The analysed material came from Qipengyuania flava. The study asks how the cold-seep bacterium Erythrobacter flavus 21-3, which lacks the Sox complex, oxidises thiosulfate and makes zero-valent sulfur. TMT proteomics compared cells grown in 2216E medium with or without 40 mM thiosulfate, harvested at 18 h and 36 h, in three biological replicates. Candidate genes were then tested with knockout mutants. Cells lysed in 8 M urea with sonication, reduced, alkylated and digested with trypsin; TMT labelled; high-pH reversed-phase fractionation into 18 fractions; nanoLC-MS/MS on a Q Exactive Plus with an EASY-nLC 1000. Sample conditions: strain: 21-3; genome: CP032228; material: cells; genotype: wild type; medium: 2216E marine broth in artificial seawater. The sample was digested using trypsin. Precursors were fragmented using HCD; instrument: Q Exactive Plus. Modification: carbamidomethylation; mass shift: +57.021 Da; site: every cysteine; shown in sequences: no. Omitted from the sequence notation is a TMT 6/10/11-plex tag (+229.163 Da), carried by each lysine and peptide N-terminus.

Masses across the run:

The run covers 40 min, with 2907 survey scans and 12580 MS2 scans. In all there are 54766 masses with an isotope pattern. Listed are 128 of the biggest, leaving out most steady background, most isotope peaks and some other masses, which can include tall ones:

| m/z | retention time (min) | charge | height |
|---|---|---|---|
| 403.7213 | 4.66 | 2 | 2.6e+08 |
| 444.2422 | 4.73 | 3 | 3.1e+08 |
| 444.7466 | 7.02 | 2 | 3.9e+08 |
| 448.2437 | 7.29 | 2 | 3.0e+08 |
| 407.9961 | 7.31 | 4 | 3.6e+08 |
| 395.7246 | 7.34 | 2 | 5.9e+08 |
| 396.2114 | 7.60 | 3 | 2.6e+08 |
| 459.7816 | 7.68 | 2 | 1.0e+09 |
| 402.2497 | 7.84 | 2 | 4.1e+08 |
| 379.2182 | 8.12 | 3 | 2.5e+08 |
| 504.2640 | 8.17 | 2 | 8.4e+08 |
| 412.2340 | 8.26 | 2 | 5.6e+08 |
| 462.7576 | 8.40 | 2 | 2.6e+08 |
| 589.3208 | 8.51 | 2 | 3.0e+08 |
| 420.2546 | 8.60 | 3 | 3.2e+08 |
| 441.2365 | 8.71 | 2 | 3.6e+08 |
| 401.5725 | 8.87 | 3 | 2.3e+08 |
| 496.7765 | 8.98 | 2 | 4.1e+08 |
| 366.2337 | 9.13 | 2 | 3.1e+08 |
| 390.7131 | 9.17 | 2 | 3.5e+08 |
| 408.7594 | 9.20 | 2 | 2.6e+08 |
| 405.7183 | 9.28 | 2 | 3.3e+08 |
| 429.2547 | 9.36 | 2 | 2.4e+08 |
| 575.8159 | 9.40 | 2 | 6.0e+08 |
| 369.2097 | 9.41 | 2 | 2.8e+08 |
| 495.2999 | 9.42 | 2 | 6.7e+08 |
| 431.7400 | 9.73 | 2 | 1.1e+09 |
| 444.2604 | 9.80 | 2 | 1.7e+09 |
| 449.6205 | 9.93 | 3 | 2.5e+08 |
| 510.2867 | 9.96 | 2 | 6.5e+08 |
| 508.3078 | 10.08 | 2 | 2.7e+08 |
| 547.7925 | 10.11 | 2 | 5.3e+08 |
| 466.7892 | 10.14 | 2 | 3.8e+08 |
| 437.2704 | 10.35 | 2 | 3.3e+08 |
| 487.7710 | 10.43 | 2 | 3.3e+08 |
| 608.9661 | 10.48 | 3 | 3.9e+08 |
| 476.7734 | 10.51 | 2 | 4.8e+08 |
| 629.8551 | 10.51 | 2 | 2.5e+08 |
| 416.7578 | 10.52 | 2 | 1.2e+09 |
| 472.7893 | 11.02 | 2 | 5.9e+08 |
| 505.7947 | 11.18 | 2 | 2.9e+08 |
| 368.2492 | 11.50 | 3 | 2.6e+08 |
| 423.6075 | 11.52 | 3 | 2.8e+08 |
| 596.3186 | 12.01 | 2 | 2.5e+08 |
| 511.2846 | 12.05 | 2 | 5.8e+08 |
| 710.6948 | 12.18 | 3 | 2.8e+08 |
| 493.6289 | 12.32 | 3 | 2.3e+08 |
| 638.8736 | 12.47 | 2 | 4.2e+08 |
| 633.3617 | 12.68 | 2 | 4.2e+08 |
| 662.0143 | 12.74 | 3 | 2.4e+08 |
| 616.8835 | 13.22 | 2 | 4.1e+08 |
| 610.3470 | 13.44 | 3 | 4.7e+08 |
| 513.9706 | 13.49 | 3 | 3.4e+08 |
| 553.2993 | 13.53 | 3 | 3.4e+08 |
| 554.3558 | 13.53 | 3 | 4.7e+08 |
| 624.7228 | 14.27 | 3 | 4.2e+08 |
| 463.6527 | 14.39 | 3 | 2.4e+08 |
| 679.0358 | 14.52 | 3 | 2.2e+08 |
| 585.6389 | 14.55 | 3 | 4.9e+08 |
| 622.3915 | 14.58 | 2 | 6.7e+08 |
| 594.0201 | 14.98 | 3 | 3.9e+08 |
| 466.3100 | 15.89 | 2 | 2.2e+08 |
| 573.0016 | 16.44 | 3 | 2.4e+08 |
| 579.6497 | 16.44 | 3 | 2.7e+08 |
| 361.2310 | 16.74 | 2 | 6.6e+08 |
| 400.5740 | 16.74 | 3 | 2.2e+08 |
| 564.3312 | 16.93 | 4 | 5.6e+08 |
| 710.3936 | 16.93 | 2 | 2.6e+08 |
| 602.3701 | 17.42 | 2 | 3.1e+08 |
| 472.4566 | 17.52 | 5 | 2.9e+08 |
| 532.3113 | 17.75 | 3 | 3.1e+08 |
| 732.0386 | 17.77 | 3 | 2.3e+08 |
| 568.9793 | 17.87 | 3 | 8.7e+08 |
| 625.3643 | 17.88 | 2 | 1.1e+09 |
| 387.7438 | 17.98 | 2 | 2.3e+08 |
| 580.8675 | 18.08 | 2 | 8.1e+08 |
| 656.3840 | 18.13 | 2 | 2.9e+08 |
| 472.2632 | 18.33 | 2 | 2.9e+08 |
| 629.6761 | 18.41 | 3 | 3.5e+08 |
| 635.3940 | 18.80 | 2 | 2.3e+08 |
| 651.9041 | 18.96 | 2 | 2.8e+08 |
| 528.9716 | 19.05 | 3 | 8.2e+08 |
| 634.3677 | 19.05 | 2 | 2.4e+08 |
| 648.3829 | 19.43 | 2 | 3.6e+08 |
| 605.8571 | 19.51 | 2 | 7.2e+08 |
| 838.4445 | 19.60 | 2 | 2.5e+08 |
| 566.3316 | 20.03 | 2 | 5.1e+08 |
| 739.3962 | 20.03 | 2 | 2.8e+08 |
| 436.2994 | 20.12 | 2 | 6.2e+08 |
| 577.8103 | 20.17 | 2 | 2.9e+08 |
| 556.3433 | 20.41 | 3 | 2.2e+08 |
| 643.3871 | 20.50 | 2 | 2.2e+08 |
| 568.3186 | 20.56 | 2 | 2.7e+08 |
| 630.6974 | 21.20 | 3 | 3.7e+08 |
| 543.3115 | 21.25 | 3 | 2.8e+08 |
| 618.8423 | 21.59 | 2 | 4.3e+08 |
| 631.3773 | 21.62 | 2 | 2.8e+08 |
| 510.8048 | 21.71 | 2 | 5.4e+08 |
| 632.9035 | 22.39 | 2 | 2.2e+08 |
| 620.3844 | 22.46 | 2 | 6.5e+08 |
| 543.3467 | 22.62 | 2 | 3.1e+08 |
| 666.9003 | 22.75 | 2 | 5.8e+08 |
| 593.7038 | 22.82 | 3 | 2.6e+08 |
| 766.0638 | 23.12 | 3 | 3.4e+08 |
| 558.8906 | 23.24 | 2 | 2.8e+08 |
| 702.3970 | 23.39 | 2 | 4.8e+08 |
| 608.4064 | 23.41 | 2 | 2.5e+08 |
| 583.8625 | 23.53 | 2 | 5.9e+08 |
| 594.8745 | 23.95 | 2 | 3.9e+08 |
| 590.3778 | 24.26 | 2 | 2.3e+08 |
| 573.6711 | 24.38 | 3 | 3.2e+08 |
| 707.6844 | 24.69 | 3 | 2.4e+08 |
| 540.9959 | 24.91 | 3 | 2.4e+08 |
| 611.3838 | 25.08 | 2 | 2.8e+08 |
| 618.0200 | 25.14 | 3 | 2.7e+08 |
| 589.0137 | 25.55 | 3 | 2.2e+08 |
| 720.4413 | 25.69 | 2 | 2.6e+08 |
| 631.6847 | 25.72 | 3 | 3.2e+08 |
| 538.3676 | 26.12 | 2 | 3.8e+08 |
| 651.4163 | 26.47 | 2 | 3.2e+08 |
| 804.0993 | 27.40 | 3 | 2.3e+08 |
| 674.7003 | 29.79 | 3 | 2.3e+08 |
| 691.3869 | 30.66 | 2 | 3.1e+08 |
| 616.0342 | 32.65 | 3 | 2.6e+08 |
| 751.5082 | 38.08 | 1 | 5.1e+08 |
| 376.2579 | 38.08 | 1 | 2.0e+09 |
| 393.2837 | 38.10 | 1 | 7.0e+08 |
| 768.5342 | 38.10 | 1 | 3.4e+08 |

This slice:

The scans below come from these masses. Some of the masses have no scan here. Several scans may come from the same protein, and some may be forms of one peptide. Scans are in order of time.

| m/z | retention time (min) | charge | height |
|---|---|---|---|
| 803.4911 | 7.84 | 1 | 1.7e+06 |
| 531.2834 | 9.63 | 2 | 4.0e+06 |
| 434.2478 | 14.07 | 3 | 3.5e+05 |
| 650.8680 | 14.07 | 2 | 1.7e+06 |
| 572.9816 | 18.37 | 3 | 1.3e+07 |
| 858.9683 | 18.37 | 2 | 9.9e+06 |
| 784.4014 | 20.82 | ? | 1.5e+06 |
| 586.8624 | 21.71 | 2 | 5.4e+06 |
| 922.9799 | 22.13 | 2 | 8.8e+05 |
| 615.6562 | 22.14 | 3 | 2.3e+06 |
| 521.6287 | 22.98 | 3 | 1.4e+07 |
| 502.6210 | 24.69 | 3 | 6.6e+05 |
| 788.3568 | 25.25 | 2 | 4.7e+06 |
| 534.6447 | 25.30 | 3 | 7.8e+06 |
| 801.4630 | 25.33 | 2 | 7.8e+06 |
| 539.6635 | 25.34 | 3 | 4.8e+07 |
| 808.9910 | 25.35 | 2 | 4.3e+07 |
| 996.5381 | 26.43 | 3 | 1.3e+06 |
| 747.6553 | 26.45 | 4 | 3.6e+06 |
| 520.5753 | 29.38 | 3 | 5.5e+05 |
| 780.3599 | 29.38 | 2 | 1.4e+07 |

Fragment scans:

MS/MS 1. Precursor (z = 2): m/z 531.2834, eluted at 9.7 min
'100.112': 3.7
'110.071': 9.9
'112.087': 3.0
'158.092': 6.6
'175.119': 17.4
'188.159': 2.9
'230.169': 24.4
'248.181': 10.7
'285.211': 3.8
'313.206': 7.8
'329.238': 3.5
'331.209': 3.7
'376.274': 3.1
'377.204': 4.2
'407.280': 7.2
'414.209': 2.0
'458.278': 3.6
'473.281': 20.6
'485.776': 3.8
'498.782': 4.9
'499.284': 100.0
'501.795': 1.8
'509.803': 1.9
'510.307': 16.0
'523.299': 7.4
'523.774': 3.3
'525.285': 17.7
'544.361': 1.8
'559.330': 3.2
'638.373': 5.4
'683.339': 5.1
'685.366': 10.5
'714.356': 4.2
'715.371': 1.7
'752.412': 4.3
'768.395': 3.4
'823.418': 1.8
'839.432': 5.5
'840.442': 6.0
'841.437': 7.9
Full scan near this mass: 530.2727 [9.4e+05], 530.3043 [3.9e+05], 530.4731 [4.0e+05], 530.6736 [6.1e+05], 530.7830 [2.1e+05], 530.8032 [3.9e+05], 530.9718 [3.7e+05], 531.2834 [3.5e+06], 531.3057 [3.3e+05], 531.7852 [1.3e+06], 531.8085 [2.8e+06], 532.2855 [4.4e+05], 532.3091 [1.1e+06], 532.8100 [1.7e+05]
Fragment annotation: 175.12 is y1; 473.28 is y4; 685.37 is y6; 377.20 is b1; 158.09 is y1-NH3; 525.29 is b3-CH4SO; 638.37 is b4-CH4SO; 752.41 is b5-CH4SO; 499.28 is parent-CH4SO²⁺; 112.09 is R-NH3 immonium; 230.17 is whole tag
Peptide: M[+15.9949]PDLNAR [strong]
Source protein: NADH-quinone oxidoreductase subunit M (D0Y83_11390, A0A5P6NCU4, Qipengyuania flava)

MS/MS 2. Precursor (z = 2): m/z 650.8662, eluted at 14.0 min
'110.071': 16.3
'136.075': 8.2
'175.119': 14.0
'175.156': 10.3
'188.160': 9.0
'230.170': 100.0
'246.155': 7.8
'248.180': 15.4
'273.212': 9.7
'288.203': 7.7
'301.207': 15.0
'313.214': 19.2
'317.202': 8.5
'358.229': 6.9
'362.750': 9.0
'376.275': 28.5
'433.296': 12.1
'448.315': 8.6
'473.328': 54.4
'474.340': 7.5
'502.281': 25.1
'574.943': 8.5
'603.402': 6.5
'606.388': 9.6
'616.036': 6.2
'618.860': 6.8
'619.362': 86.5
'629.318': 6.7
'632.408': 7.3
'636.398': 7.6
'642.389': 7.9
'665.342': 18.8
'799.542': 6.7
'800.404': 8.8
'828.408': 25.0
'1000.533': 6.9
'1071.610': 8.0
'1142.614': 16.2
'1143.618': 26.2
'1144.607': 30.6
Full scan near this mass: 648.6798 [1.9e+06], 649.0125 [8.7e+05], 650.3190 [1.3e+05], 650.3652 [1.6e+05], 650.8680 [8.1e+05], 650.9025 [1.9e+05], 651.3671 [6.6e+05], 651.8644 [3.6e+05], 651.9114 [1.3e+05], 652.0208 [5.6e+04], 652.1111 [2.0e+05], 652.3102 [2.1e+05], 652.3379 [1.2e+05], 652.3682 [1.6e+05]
Fragment annotation: 376.28 is y1; 473.33 is y2; 636.40 is y3; 1000.53 is y7; 301.21 is b1; 358.23 is b2; 502.28 is b4; 665.34 is b5; 828.41 is b6; 619.36 is y3-NH3; 273.21 is a1; 136.08 is Y immonium; 230.17 is whole tag
Peptide: AGGSYYPK [very strong]
Source protein: N-acetyltransferase (D0Y83_02090, A0A5P6N847, Qipengyuania flava)

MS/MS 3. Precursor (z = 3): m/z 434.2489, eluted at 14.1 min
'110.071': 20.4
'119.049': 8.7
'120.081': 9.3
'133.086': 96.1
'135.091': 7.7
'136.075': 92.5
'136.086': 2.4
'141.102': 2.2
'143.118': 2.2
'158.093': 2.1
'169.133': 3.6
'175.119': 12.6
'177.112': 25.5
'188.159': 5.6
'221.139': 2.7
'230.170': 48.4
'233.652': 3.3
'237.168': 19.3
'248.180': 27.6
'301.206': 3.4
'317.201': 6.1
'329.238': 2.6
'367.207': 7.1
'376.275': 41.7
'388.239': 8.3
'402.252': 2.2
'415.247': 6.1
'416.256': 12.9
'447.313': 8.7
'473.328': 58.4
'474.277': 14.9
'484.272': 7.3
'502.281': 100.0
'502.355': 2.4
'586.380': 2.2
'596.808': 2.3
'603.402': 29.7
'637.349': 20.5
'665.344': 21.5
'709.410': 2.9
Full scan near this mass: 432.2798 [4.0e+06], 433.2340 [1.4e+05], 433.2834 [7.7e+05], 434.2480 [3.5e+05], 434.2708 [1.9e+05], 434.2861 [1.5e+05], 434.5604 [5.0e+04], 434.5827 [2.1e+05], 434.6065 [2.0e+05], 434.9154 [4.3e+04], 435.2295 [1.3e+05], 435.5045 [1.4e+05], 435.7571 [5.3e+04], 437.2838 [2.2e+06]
Same neutral mass as scan 2, in a different charge state and at about the same time. Recurring here: that scan's b1, b4, b5, y1 and y2.
Fragment annotation: 376.28 is y1; 473.33 is y2; 237.17 is y2²⁺; 301.21 is b1; 415.25 is b3; 502.28 is b4; 665.34 is b5; 484.27 is b4-H2O; 637.35 is a5; 136.08 is Y immonium; 230.17 is whole tag
Peptide: AGGSYYPK [very strong]
Source protein: N-acetyltransferase (D0Y83_02090, A0A5P6N847, Qipengyuania flava)

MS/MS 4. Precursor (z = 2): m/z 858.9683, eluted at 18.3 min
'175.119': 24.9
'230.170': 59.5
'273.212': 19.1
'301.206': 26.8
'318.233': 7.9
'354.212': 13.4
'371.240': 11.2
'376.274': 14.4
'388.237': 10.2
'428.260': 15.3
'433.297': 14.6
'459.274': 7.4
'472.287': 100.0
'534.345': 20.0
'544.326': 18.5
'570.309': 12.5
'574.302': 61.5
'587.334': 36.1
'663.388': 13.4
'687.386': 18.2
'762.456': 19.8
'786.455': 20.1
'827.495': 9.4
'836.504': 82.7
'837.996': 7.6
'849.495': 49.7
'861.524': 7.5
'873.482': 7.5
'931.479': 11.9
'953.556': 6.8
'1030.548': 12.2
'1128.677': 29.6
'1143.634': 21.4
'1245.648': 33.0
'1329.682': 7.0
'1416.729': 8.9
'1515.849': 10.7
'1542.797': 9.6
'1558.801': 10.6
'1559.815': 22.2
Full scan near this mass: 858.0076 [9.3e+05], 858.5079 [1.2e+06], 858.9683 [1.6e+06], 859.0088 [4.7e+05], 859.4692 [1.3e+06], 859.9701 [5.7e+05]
Fragment annotation: 175.12 is y1; 371.24 is y3; 472.29 is y4; 931.48 is y9; 1030.55 is y10; 1143.63 is y11; 1329.68 is y13; 1416.73 is y14; 301.21 is b1; 388.24 is b2; 459.27 is b3; 574.30 is b4; 687.39 is b5; 786.46 is b6; 873.48 is b7; 1245.65 is b11; 354.21 is y3-NH3; 273.21 is a1; 230.17 is whole tag
Peptide: ASADIVSASVDTPVR [very strong]
Source protein: CBS domain-containing protein (D0Y83_03040, A0A5P6NB01, Qipengyuania flava)

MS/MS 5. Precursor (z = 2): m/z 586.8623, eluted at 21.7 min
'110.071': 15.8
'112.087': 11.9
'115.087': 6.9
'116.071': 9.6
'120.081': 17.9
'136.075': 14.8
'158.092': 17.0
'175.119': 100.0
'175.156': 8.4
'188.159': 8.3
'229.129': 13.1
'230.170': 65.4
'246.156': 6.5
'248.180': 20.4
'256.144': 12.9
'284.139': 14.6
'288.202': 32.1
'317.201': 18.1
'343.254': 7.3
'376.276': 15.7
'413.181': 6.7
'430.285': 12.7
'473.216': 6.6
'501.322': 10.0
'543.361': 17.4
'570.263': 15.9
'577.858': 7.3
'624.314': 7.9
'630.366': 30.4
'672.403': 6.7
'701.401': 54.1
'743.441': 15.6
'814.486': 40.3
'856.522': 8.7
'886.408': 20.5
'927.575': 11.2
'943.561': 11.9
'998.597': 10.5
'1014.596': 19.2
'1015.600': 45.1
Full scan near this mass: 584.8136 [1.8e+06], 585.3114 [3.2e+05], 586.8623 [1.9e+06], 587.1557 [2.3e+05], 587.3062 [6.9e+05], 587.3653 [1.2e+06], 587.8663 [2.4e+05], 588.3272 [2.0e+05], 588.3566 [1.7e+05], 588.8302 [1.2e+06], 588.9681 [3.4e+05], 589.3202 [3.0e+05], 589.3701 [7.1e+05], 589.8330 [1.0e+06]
Fragment annotation: 175.12 is y1; 246.16 is y2; 543.36 is y5; 672.40 is y6; 743.44 is y7; 856.52 is y8; 317.20 is b1; 430.29 is b2; 501.32 is b3; 630.37 is b4; 701.40 is b5; 814.49 is b6; 927.58 is b7; 998.60 is b8; 158.09 is y1-NH3; 229.13 is y2-NH3; 577.86 is parent-H2O²⁺; 112.09 is R-NH3 immonium; 230.17 is whole tag
Peptide: SIAEAIIAR [very strong]
Source protein: Phospholipase D (D0Y83_09565, A0A5P6NBR6, Qipengyuania flava)

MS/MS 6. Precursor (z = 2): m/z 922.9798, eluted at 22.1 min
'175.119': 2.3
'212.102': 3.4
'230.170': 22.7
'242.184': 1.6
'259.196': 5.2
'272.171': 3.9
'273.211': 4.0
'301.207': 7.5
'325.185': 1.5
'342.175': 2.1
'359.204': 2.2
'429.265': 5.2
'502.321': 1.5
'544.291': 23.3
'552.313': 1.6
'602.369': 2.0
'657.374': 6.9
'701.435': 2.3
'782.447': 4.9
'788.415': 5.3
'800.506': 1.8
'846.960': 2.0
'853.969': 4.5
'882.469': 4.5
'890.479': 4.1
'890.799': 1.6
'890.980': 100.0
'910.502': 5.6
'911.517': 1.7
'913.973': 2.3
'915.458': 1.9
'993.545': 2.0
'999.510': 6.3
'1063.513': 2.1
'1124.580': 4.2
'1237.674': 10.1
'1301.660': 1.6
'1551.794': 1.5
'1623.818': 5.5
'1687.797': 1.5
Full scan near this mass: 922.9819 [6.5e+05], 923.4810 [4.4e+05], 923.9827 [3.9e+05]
Fragment annotation: 175.12 is y1; 272.17 is y2; 359.20 is y3; 782.45 is y7; 910.50 is y9; 1301.66 is y12; 301.21 is b1; 429.27 is b2; 544.29 is b3; 657.37 is b4; 788.42 is b5; 1063.51 is b8; 342.18 is y3-NH3; 993.55 is y10-CH4SO; 1124.58 is y11-CH4SO; 1237.67 is y12-CH4SO; 999.51 is b8-CH4SO; 273.21 is a1; 890.98 is parent-CH4SO²⁺; 913.97 is parent-H2O²⁺; 325.19 is internal-PNL; 230.17 is whole tag
Peptide: AQDLMM[+15.9949]GAPNLVSPR [very strong]
Source protein: Aspartate--tRNA(Asp/Asn) ligase (aspS, A0A5P6NDT0, Qipengyuania flava)

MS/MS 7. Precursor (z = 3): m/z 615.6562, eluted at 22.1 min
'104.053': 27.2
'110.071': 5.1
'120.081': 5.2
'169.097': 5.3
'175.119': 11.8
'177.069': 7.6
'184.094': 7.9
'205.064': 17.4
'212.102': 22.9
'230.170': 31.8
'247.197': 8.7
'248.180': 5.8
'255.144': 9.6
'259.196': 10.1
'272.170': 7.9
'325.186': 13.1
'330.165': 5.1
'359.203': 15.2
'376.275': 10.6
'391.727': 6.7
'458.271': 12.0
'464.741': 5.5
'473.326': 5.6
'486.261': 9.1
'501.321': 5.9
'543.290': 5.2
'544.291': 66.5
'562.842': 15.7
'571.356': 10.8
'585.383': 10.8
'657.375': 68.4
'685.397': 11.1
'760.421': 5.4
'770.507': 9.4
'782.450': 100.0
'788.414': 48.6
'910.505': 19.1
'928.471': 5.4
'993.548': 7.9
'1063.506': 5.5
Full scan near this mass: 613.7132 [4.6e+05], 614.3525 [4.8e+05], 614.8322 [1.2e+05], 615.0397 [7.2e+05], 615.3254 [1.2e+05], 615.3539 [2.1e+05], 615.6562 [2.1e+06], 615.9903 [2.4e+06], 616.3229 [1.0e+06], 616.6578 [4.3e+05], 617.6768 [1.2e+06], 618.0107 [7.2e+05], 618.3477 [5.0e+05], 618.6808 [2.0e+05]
The same neutral mass as scan 6, at another charge and at about the same time. Shared peaks include that scan's b4, b5, b8, y1, y2, y3, y7 and y9.
Fragment annotation: 175.12 is y1; 272.17 is y2; 359.20 is y3; 458.27 is y4; 571.36 is y5; 685.40 is y6; 782.45 is y7; 391.73 is y7²⁺; 910.51 is y9; 544.29 is b3; 657.38 is b4; 788.41 is b5; 1063.51 is b8; 255.14 is y2-NH3; 993.55 is y10-CH4SO; 928.47 is b7-CH4SO; 760.42 is a5; 169.10 is internal-AP; 177.07 is internal-M[+15.9949]G-CO; 205.06 is internal-M[+15.9949]G; 212.10 is internal-PN; 325.19 is internal-PNL; 104.05 is M immonium; 230.17 is whole tag
Peptide: AQDLMM[+15.9949]GAPNLVSPR [very strong]
Source protein: Aspartate--tRNA(Asp/Asn) ligase (aspS, A0A5P6NDT0, Qipengyuania flava)

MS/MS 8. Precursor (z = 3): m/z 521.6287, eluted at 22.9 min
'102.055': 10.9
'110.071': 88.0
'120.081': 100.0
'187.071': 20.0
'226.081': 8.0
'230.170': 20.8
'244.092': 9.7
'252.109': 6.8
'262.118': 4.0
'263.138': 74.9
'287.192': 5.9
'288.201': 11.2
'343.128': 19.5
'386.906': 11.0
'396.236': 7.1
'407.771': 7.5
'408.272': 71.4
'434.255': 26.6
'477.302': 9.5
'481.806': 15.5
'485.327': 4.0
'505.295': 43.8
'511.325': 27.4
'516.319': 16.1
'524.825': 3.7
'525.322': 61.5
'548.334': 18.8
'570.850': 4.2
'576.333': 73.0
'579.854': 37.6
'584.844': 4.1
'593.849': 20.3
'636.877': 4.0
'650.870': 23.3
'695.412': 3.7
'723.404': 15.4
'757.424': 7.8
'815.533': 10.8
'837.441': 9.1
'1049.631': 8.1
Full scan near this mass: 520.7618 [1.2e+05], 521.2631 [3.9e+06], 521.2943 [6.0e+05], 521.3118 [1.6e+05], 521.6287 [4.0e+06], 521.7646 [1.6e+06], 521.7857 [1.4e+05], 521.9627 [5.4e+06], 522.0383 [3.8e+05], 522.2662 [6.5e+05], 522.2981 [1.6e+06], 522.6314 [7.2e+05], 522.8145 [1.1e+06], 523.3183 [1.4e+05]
Fragment annotation: 263.14 is y2; 815.53 is b3; 408.27 is b3²⁺; 481.81 is b4²⁺; 1049.63 is b5; 525.32 is b5²⁺; 593.85 is b6²⁺; 650.87 is b7²⁺; 516.32 is b5-H2O²⁺; 584.84 is b6-H2O²⁺; 252.11 is internal-HN; 110.07 is H immonium; 120.08 is F immonium; 230.17 is whole tag
Peptide: KIDFSHNPF [strong]
Source protein: Aspartate--tRNA(Asp/Asn) ligase (aspS, A0A5P6NDT0, Qipengyuania flava)

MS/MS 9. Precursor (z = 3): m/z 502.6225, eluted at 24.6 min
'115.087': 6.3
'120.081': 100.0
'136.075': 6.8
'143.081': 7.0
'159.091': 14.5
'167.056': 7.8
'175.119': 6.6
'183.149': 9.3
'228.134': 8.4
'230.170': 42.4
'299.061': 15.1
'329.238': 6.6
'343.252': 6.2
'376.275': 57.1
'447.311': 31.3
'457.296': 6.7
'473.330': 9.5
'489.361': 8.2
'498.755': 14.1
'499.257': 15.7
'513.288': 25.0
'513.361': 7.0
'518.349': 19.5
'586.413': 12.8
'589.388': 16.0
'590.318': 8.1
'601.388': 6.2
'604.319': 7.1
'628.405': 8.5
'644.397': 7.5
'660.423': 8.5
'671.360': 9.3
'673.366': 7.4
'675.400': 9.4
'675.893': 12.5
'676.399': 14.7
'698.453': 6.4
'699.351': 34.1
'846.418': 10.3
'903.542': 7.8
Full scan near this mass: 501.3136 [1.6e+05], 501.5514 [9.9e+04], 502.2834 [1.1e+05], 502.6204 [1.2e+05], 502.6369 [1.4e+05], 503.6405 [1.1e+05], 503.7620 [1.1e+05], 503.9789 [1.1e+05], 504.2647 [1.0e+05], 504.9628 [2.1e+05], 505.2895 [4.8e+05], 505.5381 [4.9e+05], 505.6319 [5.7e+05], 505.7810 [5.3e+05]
Fragment annotation: 376.28 is y1; 447.31 is y2; 518.35 is y3; 589.39 is y4; 660.42 is y5; 513.29 is b3; 115.09 is internal-AA-CO; 143.08 is internal-AA; 120.08 is F immonium; 159.09 is W immonium; 230.17 is whole tag
Peptide: GPEWFAAAAK [very strong]
Source protein: Tryptophan synthase alpha chain (trpA, A0A3T1CJJ6, Qipengyuania flava)

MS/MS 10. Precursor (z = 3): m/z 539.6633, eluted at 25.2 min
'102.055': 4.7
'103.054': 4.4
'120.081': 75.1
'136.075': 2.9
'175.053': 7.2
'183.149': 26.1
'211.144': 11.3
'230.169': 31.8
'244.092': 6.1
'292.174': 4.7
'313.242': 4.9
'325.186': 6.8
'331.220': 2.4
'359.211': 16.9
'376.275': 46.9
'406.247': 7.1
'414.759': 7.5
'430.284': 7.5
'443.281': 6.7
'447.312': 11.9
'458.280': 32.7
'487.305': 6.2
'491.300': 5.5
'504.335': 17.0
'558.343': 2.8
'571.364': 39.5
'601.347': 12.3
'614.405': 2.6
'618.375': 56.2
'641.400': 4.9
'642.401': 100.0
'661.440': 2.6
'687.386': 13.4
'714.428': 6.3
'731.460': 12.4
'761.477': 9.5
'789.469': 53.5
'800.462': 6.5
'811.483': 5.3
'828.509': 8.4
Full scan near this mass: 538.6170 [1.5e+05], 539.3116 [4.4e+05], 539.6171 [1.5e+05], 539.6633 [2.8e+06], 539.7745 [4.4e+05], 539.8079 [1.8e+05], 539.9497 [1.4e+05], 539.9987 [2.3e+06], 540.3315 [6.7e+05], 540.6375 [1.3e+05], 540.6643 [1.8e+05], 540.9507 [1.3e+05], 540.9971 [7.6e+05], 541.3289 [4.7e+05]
Fragment annotation: 376.28 is y1; 504.34 is y2; 618.38 is y3; 731.46 is y4; 828.51 is y5; 414.76 is y5²⁺; 359.21 is b1; 458.28 is b2; 571.36 is b3; 642.40 is b4; 789.47 is b5; 487.31 is y2-NH3; 601.35 is y3-NH3; 714.43 is y4-NH3; 811.48 is y5-NH3; 406.25 is y5-NH3²⁺; 331.22 is a1; 430.28 is a2; 614.41 is a4; 761.48 is a5; 183.15 is internal-PL-CO; 211.14 is internal-PL; 325.19 is internal-PLN; 102.06 is E immonium; 120.08 is F immonium; 230.17 is whole tag
Peptide: EVIAFPLNQK [very strong]
Source protein: Aspartate--tRNA(Asp/Asn) ligase (aspS, A0A5P6NDT0, Qipengyuania flava)

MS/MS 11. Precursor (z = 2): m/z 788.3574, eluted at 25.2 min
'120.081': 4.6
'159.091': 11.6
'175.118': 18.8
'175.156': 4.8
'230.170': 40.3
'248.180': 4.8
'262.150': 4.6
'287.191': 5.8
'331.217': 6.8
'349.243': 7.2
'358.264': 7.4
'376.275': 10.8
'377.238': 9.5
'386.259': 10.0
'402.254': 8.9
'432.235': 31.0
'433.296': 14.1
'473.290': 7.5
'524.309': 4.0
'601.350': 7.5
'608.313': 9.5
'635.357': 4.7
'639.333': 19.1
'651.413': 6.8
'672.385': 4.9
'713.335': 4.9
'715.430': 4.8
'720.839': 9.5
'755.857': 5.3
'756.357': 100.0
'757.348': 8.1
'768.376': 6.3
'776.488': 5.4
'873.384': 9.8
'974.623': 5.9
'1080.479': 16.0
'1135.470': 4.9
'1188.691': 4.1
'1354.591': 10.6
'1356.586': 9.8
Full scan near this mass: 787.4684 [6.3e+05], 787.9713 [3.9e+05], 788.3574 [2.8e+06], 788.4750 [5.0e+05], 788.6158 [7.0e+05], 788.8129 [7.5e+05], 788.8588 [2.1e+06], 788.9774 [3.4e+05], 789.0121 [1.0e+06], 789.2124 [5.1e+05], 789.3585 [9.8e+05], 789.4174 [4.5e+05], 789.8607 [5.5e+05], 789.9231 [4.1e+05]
Fragment annotation: 175.12 is y1; 432.24 is y3; 377.24 is b1; 524.31 is b2; 639.33 is b3; 768.38 is b4; 873.38 is y7-CH4SO; 1080.48 is b7-CH4SO; 349.24 is a1; 756.36 is parent-CH4SO²⁺; 120.08 is F immonium; 159.09 is W immonium; 230.17 is whole tag
Peptide: FFDEM[+15.9949]NDWAR [very strong]
Source protein: Aspartate--tRNA(Asp/Asn) ligase (aspS, A0A5P6NDT0, Qipengyuania flava)

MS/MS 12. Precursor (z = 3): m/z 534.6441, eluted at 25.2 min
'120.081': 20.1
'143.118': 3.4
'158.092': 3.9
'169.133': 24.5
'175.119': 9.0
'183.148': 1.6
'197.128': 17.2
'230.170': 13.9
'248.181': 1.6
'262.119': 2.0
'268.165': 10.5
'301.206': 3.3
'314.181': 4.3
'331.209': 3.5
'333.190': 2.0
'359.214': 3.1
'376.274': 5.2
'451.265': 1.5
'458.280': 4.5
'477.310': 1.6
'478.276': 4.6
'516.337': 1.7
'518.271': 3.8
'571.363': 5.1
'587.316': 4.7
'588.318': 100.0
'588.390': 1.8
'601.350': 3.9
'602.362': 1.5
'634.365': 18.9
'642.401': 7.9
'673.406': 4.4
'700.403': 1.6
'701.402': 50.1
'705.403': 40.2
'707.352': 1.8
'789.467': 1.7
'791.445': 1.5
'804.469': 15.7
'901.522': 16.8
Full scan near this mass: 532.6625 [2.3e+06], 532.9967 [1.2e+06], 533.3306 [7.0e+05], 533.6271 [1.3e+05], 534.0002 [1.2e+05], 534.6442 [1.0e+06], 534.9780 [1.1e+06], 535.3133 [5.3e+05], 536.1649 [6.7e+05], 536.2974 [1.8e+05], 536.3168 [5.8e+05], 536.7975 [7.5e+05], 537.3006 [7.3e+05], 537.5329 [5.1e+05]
Fragment annotation: 175.12 is y1; 331.21 is y3; 478.28 is y4; 634.37 is y6; 705.40 is y7; 804.47 is y8; 901.52 is y9; 451.27 is y9²⁺; 301.21 is b1; 588.32 is b4; 701.40 is b5; 158.09 is y1-NH3; 314.18 is y3-NH3; 518.27 is y5-NH3; 673.41 is a5; 169.13 is internal-PV-CO; 197.13 is internal-PV; 262.12 is internal-GFG; 268.17 is internal-PVA; 120.08 is F immonium; 230.17 is whole tag
Peptide: AATDIPVAVGFGVR [very strong]
Source protein: Tryptophan synthase alpha chain (trpA, A0A3T1CJJ6, Qipengyuania flava)

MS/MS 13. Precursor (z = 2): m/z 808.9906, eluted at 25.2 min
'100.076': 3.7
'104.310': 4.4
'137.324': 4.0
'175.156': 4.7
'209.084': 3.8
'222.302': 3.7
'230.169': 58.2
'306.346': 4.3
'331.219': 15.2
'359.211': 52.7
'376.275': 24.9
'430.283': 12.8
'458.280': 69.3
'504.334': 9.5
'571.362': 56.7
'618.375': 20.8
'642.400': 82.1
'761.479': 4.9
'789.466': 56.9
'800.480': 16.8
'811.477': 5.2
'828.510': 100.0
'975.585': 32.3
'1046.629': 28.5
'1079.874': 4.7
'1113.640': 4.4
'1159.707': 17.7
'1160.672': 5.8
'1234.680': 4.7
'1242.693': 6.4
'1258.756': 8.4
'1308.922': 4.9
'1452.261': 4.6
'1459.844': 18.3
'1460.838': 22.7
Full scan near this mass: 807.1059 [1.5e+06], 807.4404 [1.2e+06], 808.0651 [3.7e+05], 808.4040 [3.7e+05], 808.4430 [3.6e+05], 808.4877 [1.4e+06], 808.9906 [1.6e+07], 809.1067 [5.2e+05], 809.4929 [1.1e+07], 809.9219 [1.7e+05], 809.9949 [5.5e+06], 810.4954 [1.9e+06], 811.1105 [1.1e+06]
Same neutral mass as scan 10, at another charge and at about the same time. Recurring here: that scan's b2, b3, b4, b5, y1, y2, y3 and y5.
Fragment annotation: 376.28 is y1; 504.33 is y2; 618.38 is y3; 828.51 is y5; 975.59 is y6; 1046.63 is y7; 1159.71 is y8; 1258.76 is y9; 359.21 is b1; 458.28 is b2; 571.36 is b3; 642.40 is b4; 789.47 is b5; 1113.64 is b8; 811.48 is y5-NH3; 331.22 is a1; 430.28 is a2; 800.48 is parent-NH3²⁺; 230.17 is whole tag
Peptide: EVIAFPLNQK [very strong]
Source protein: Aspartate--tRNA(Asp/Asn) ligase (aspS, A0A5P6NDT0, Qipengyuania flava)

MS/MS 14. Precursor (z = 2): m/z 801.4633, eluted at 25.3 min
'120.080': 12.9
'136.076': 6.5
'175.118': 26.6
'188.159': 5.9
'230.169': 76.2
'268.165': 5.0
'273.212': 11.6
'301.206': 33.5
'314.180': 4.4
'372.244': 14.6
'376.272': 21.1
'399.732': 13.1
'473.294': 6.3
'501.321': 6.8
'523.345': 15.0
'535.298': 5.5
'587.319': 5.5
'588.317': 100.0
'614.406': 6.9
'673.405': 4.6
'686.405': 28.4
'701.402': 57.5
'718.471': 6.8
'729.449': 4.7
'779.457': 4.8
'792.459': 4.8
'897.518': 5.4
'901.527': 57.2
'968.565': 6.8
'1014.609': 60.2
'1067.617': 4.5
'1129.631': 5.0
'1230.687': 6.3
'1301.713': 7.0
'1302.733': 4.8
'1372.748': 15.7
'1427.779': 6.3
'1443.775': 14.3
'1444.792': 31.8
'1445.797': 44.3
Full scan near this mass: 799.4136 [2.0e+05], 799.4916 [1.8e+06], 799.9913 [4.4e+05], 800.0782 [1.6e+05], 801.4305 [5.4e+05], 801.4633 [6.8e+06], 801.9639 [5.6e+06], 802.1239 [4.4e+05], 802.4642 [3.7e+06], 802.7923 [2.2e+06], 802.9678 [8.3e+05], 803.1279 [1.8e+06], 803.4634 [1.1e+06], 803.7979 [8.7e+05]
Same neutral mass as scan 12, at another charge and at about the same time. The peaks in common include that scan's b1, b4, b5, y1 and y9.
Fragment annotation: 175.12 is y1; 535.30 is y5; 901.53 is y9; 1014.61 is y10; 1129.63 is y11; 1230.69 is y12; 1301.71 is y13; 301.21 is b1; 372.24 is b2; 473.29 is b3; 588.32 is b4; 701.40 is b5; 897.52 is b7; 968.57 is b8; 1067.62 is b9; 314.18 is y3-NH3; 273.21 is a1; 673.41 is a5; 792.46 is parent-H2O²⁺; 268.17 is internal-PVA; 120.08 is F immonium; 230.17 is whole tag
Peptide: AATDIPVAVGFGVR [very strong]
Source protein: Tryptophan synthase alpha chain (trpA, A0A3T1CJJ6, Qipengyuania flava)

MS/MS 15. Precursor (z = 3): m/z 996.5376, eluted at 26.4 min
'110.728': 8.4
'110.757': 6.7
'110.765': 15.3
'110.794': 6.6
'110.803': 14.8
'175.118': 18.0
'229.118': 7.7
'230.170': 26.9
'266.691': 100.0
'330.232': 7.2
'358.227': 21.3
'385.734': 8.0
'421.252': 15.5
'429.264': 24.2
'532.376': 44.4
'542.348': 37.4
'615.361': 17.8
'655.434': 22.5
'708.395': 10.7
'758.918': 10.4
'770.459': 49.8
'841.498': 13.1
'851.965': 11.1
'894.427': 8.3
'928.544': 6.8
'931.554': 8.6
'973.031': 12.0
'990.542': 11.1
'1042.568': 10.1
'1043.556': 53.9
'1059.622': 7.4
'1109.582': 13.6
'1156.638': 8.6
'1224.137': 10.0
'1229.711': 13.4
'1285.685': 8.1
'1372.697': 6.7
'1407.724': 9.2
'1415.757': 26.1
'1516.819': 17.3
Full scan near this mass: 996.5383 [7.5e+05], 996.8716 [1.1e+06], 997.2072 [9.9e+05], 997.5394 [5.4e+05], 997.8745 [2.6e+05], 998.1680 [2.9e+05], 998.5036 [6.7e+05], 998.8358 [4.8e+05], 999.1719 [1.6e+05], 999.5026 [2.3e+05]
Fragment annotation: 175.12 is y1; 532.38 is y2; 266.69 is y2²⁺; 931.55 is y6; 1059.62 is y7; 1229.71 is y9; 615.36 is y9²⁺; 708.40 is y11²⁺; 1516.82 is y12; 758.92 is y12²⁺; 851.97 is y14²⁺; 973.03 is y16²⁺; 1109.58 is y19²⁺; 358.23 is b2; 429.26 is b3; 542.35 is b4; 655.43 is b5; 770.46 is b6; 841.50 is b7; 1043.56 is b9; 1156.64 is b10; 1285.69 is b11; 1372.70 is b12; 1042.57 is y7-NH3; 330.23 is a2; 990.54 is parent-H2O³⁺; 229.12 is internal-LD; 230.17 is whole tag
Peptide: GAAILDASDIESVTGEGIQANVDKR [very strong]
Source protein: Copper-translocating P-type ATPase (D0Y83_01525, A0A5P6N7X5, Qipengyuania flava)

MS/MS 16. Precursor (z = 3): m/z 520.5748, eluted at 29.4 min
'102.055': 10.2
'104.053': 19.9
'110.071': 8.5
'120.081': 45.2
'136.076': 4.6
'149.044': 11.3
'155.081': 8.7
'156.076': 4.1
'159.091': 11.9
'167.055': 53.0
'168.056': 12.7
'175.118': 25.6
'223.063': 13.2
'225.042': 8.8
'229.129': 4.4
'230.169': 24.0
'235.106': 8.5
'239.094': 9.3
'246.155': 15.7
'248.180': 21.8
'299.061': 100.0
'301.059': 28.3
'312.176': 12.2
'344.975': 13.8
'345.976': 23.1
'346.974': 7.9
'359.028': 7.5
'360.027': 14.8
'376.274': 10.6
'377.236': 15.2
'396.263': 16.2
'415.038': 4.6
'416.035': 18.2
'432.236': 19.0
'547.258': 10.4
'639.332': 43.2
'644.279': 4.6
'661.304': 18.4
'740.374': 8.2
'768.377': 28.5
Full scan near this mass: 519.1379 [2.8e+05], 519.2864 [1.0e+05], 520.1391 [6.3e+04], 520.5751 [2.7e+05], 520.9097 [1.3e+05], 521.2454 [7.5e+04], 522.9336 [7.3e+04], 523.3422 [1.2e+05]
Compared with scan 11, this peptide measures about 16.00 Da lighter. The peaks in common include scan 11's b1, b3, b4, y1 and y3.
Fragment annotation: 175.12 is y1; 246.16 is y2; 432.24 is y3; 547.26 is y4; 661.30 is y5; 377.24 is b1; 639.33 is b3; 768.38 is b4; 229.13 is y2-NH3; 644.28 is y5-NH3; 740.37 is a4; 102.06 is E immonium; 104.05 is M immonium; 120.08 is F immonium; 159.09 is W immonium; 230.17 is whole tag
Peptide: FFDEMNDWAR [very strong]
Source protein: Aspartate--tRNA(Asp/Asn) ligase (aspS, A0A5P6NDT0, Qipengyuania flava)

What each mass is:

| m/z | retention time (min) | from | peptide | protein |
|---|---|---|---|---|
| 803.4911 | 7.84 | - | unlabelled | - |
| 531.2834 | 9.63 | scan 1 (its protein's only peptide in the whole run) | M[+15.9949]PDLNAR | NADH-quinone oxidoreductase subunit M (A0A5P6NCU4) (rests on one peptide) |
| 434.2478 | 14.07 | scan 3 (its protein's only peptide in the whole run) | AGGSYYPK | N-acetyltransferase (A0A5P6N847) (rests on one peptide) |
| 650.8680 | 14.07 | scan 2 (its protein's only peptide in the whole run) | AGGSYYPK | N-acetyltransferase (A0A5P6N847) (rests on one peptide) |
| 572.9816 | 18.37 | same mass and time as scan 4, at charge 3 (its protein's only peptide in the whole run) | ASADIVSASVDTPVR | CBS domain-containing protein (A0A5P6NB01) (rests on one peptide) |
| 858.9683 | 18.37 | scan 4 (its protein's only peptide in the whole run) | ASADIVSASVDTPVR | CBS domain-containing protein (A0A5P6NB01) (rests on one peptide) |
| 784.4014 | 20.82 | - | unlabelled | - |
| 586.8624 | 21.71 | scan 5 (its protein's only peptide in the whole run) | SIAEAIIAR | Phospholipase D (A0A5P6NBR6) (rests on one peptide) |
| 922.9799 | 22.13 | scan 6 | AQDLMM[+15.9949]GAPNLVSPR | aspS |
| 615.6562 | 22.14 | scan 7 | AQDLMM[+15.9949]GAPNLVSPR | aspS |
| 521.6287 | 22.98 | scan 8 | KIDFSHNPF | aspS |
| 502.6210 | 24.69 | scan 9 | GPEWFAAAAK | trpA |
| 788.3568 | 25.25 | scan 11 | FFDEM[+15.9949]NDWAR | aspS |
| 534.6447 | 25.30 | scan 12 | AATDIPVAVGFGVR | trpA |
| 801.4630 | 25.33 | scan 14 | AATDIPVAVGFGVR | trpA |
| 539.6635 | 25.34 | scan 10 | EVIAFPLNQK | aspS |
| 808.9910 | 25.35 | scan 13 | EVIAFPLNQK | aspS |
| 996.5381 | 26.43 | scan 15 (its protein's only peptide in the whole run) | GAAILDASDIESVTGEGIQANVDKR | Copper-translocating P-type ATPase (A0A5P6N7X5) (rests on one peptide) |
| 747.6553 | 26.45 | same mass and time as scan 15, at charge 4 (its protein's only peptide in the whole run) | GAAILDASDIESVTGEGIQANVDKR | Copper-translocating P-type ATPase (A0A5P6N7X5) (rests on one peptide) |
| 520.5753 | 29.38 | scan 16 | FFDEMNDWAR | aspS |
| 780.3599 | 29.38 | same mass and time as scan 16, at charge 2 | FFDEMNDWAR | aspS |

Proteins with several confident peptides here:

- Scans 6, 7, 8, 10, 11, 13 and 16: 4 peptides of Aspartate--tRNA(Asp/Asn) ligase (aspS, A0A5P6NDT0, Qipengyuania flava). These scans cover residues 340-349, 446-454 and 553-577 of its 595 residues.
- Scans 9, 12 and 14: 2 peptides of Tryptophan synthase alpha chain (trpA, A0A3T1CJJ6, Qipengyuania flava). These scans cover residues 106-115 and 198-211 of its 262 residues.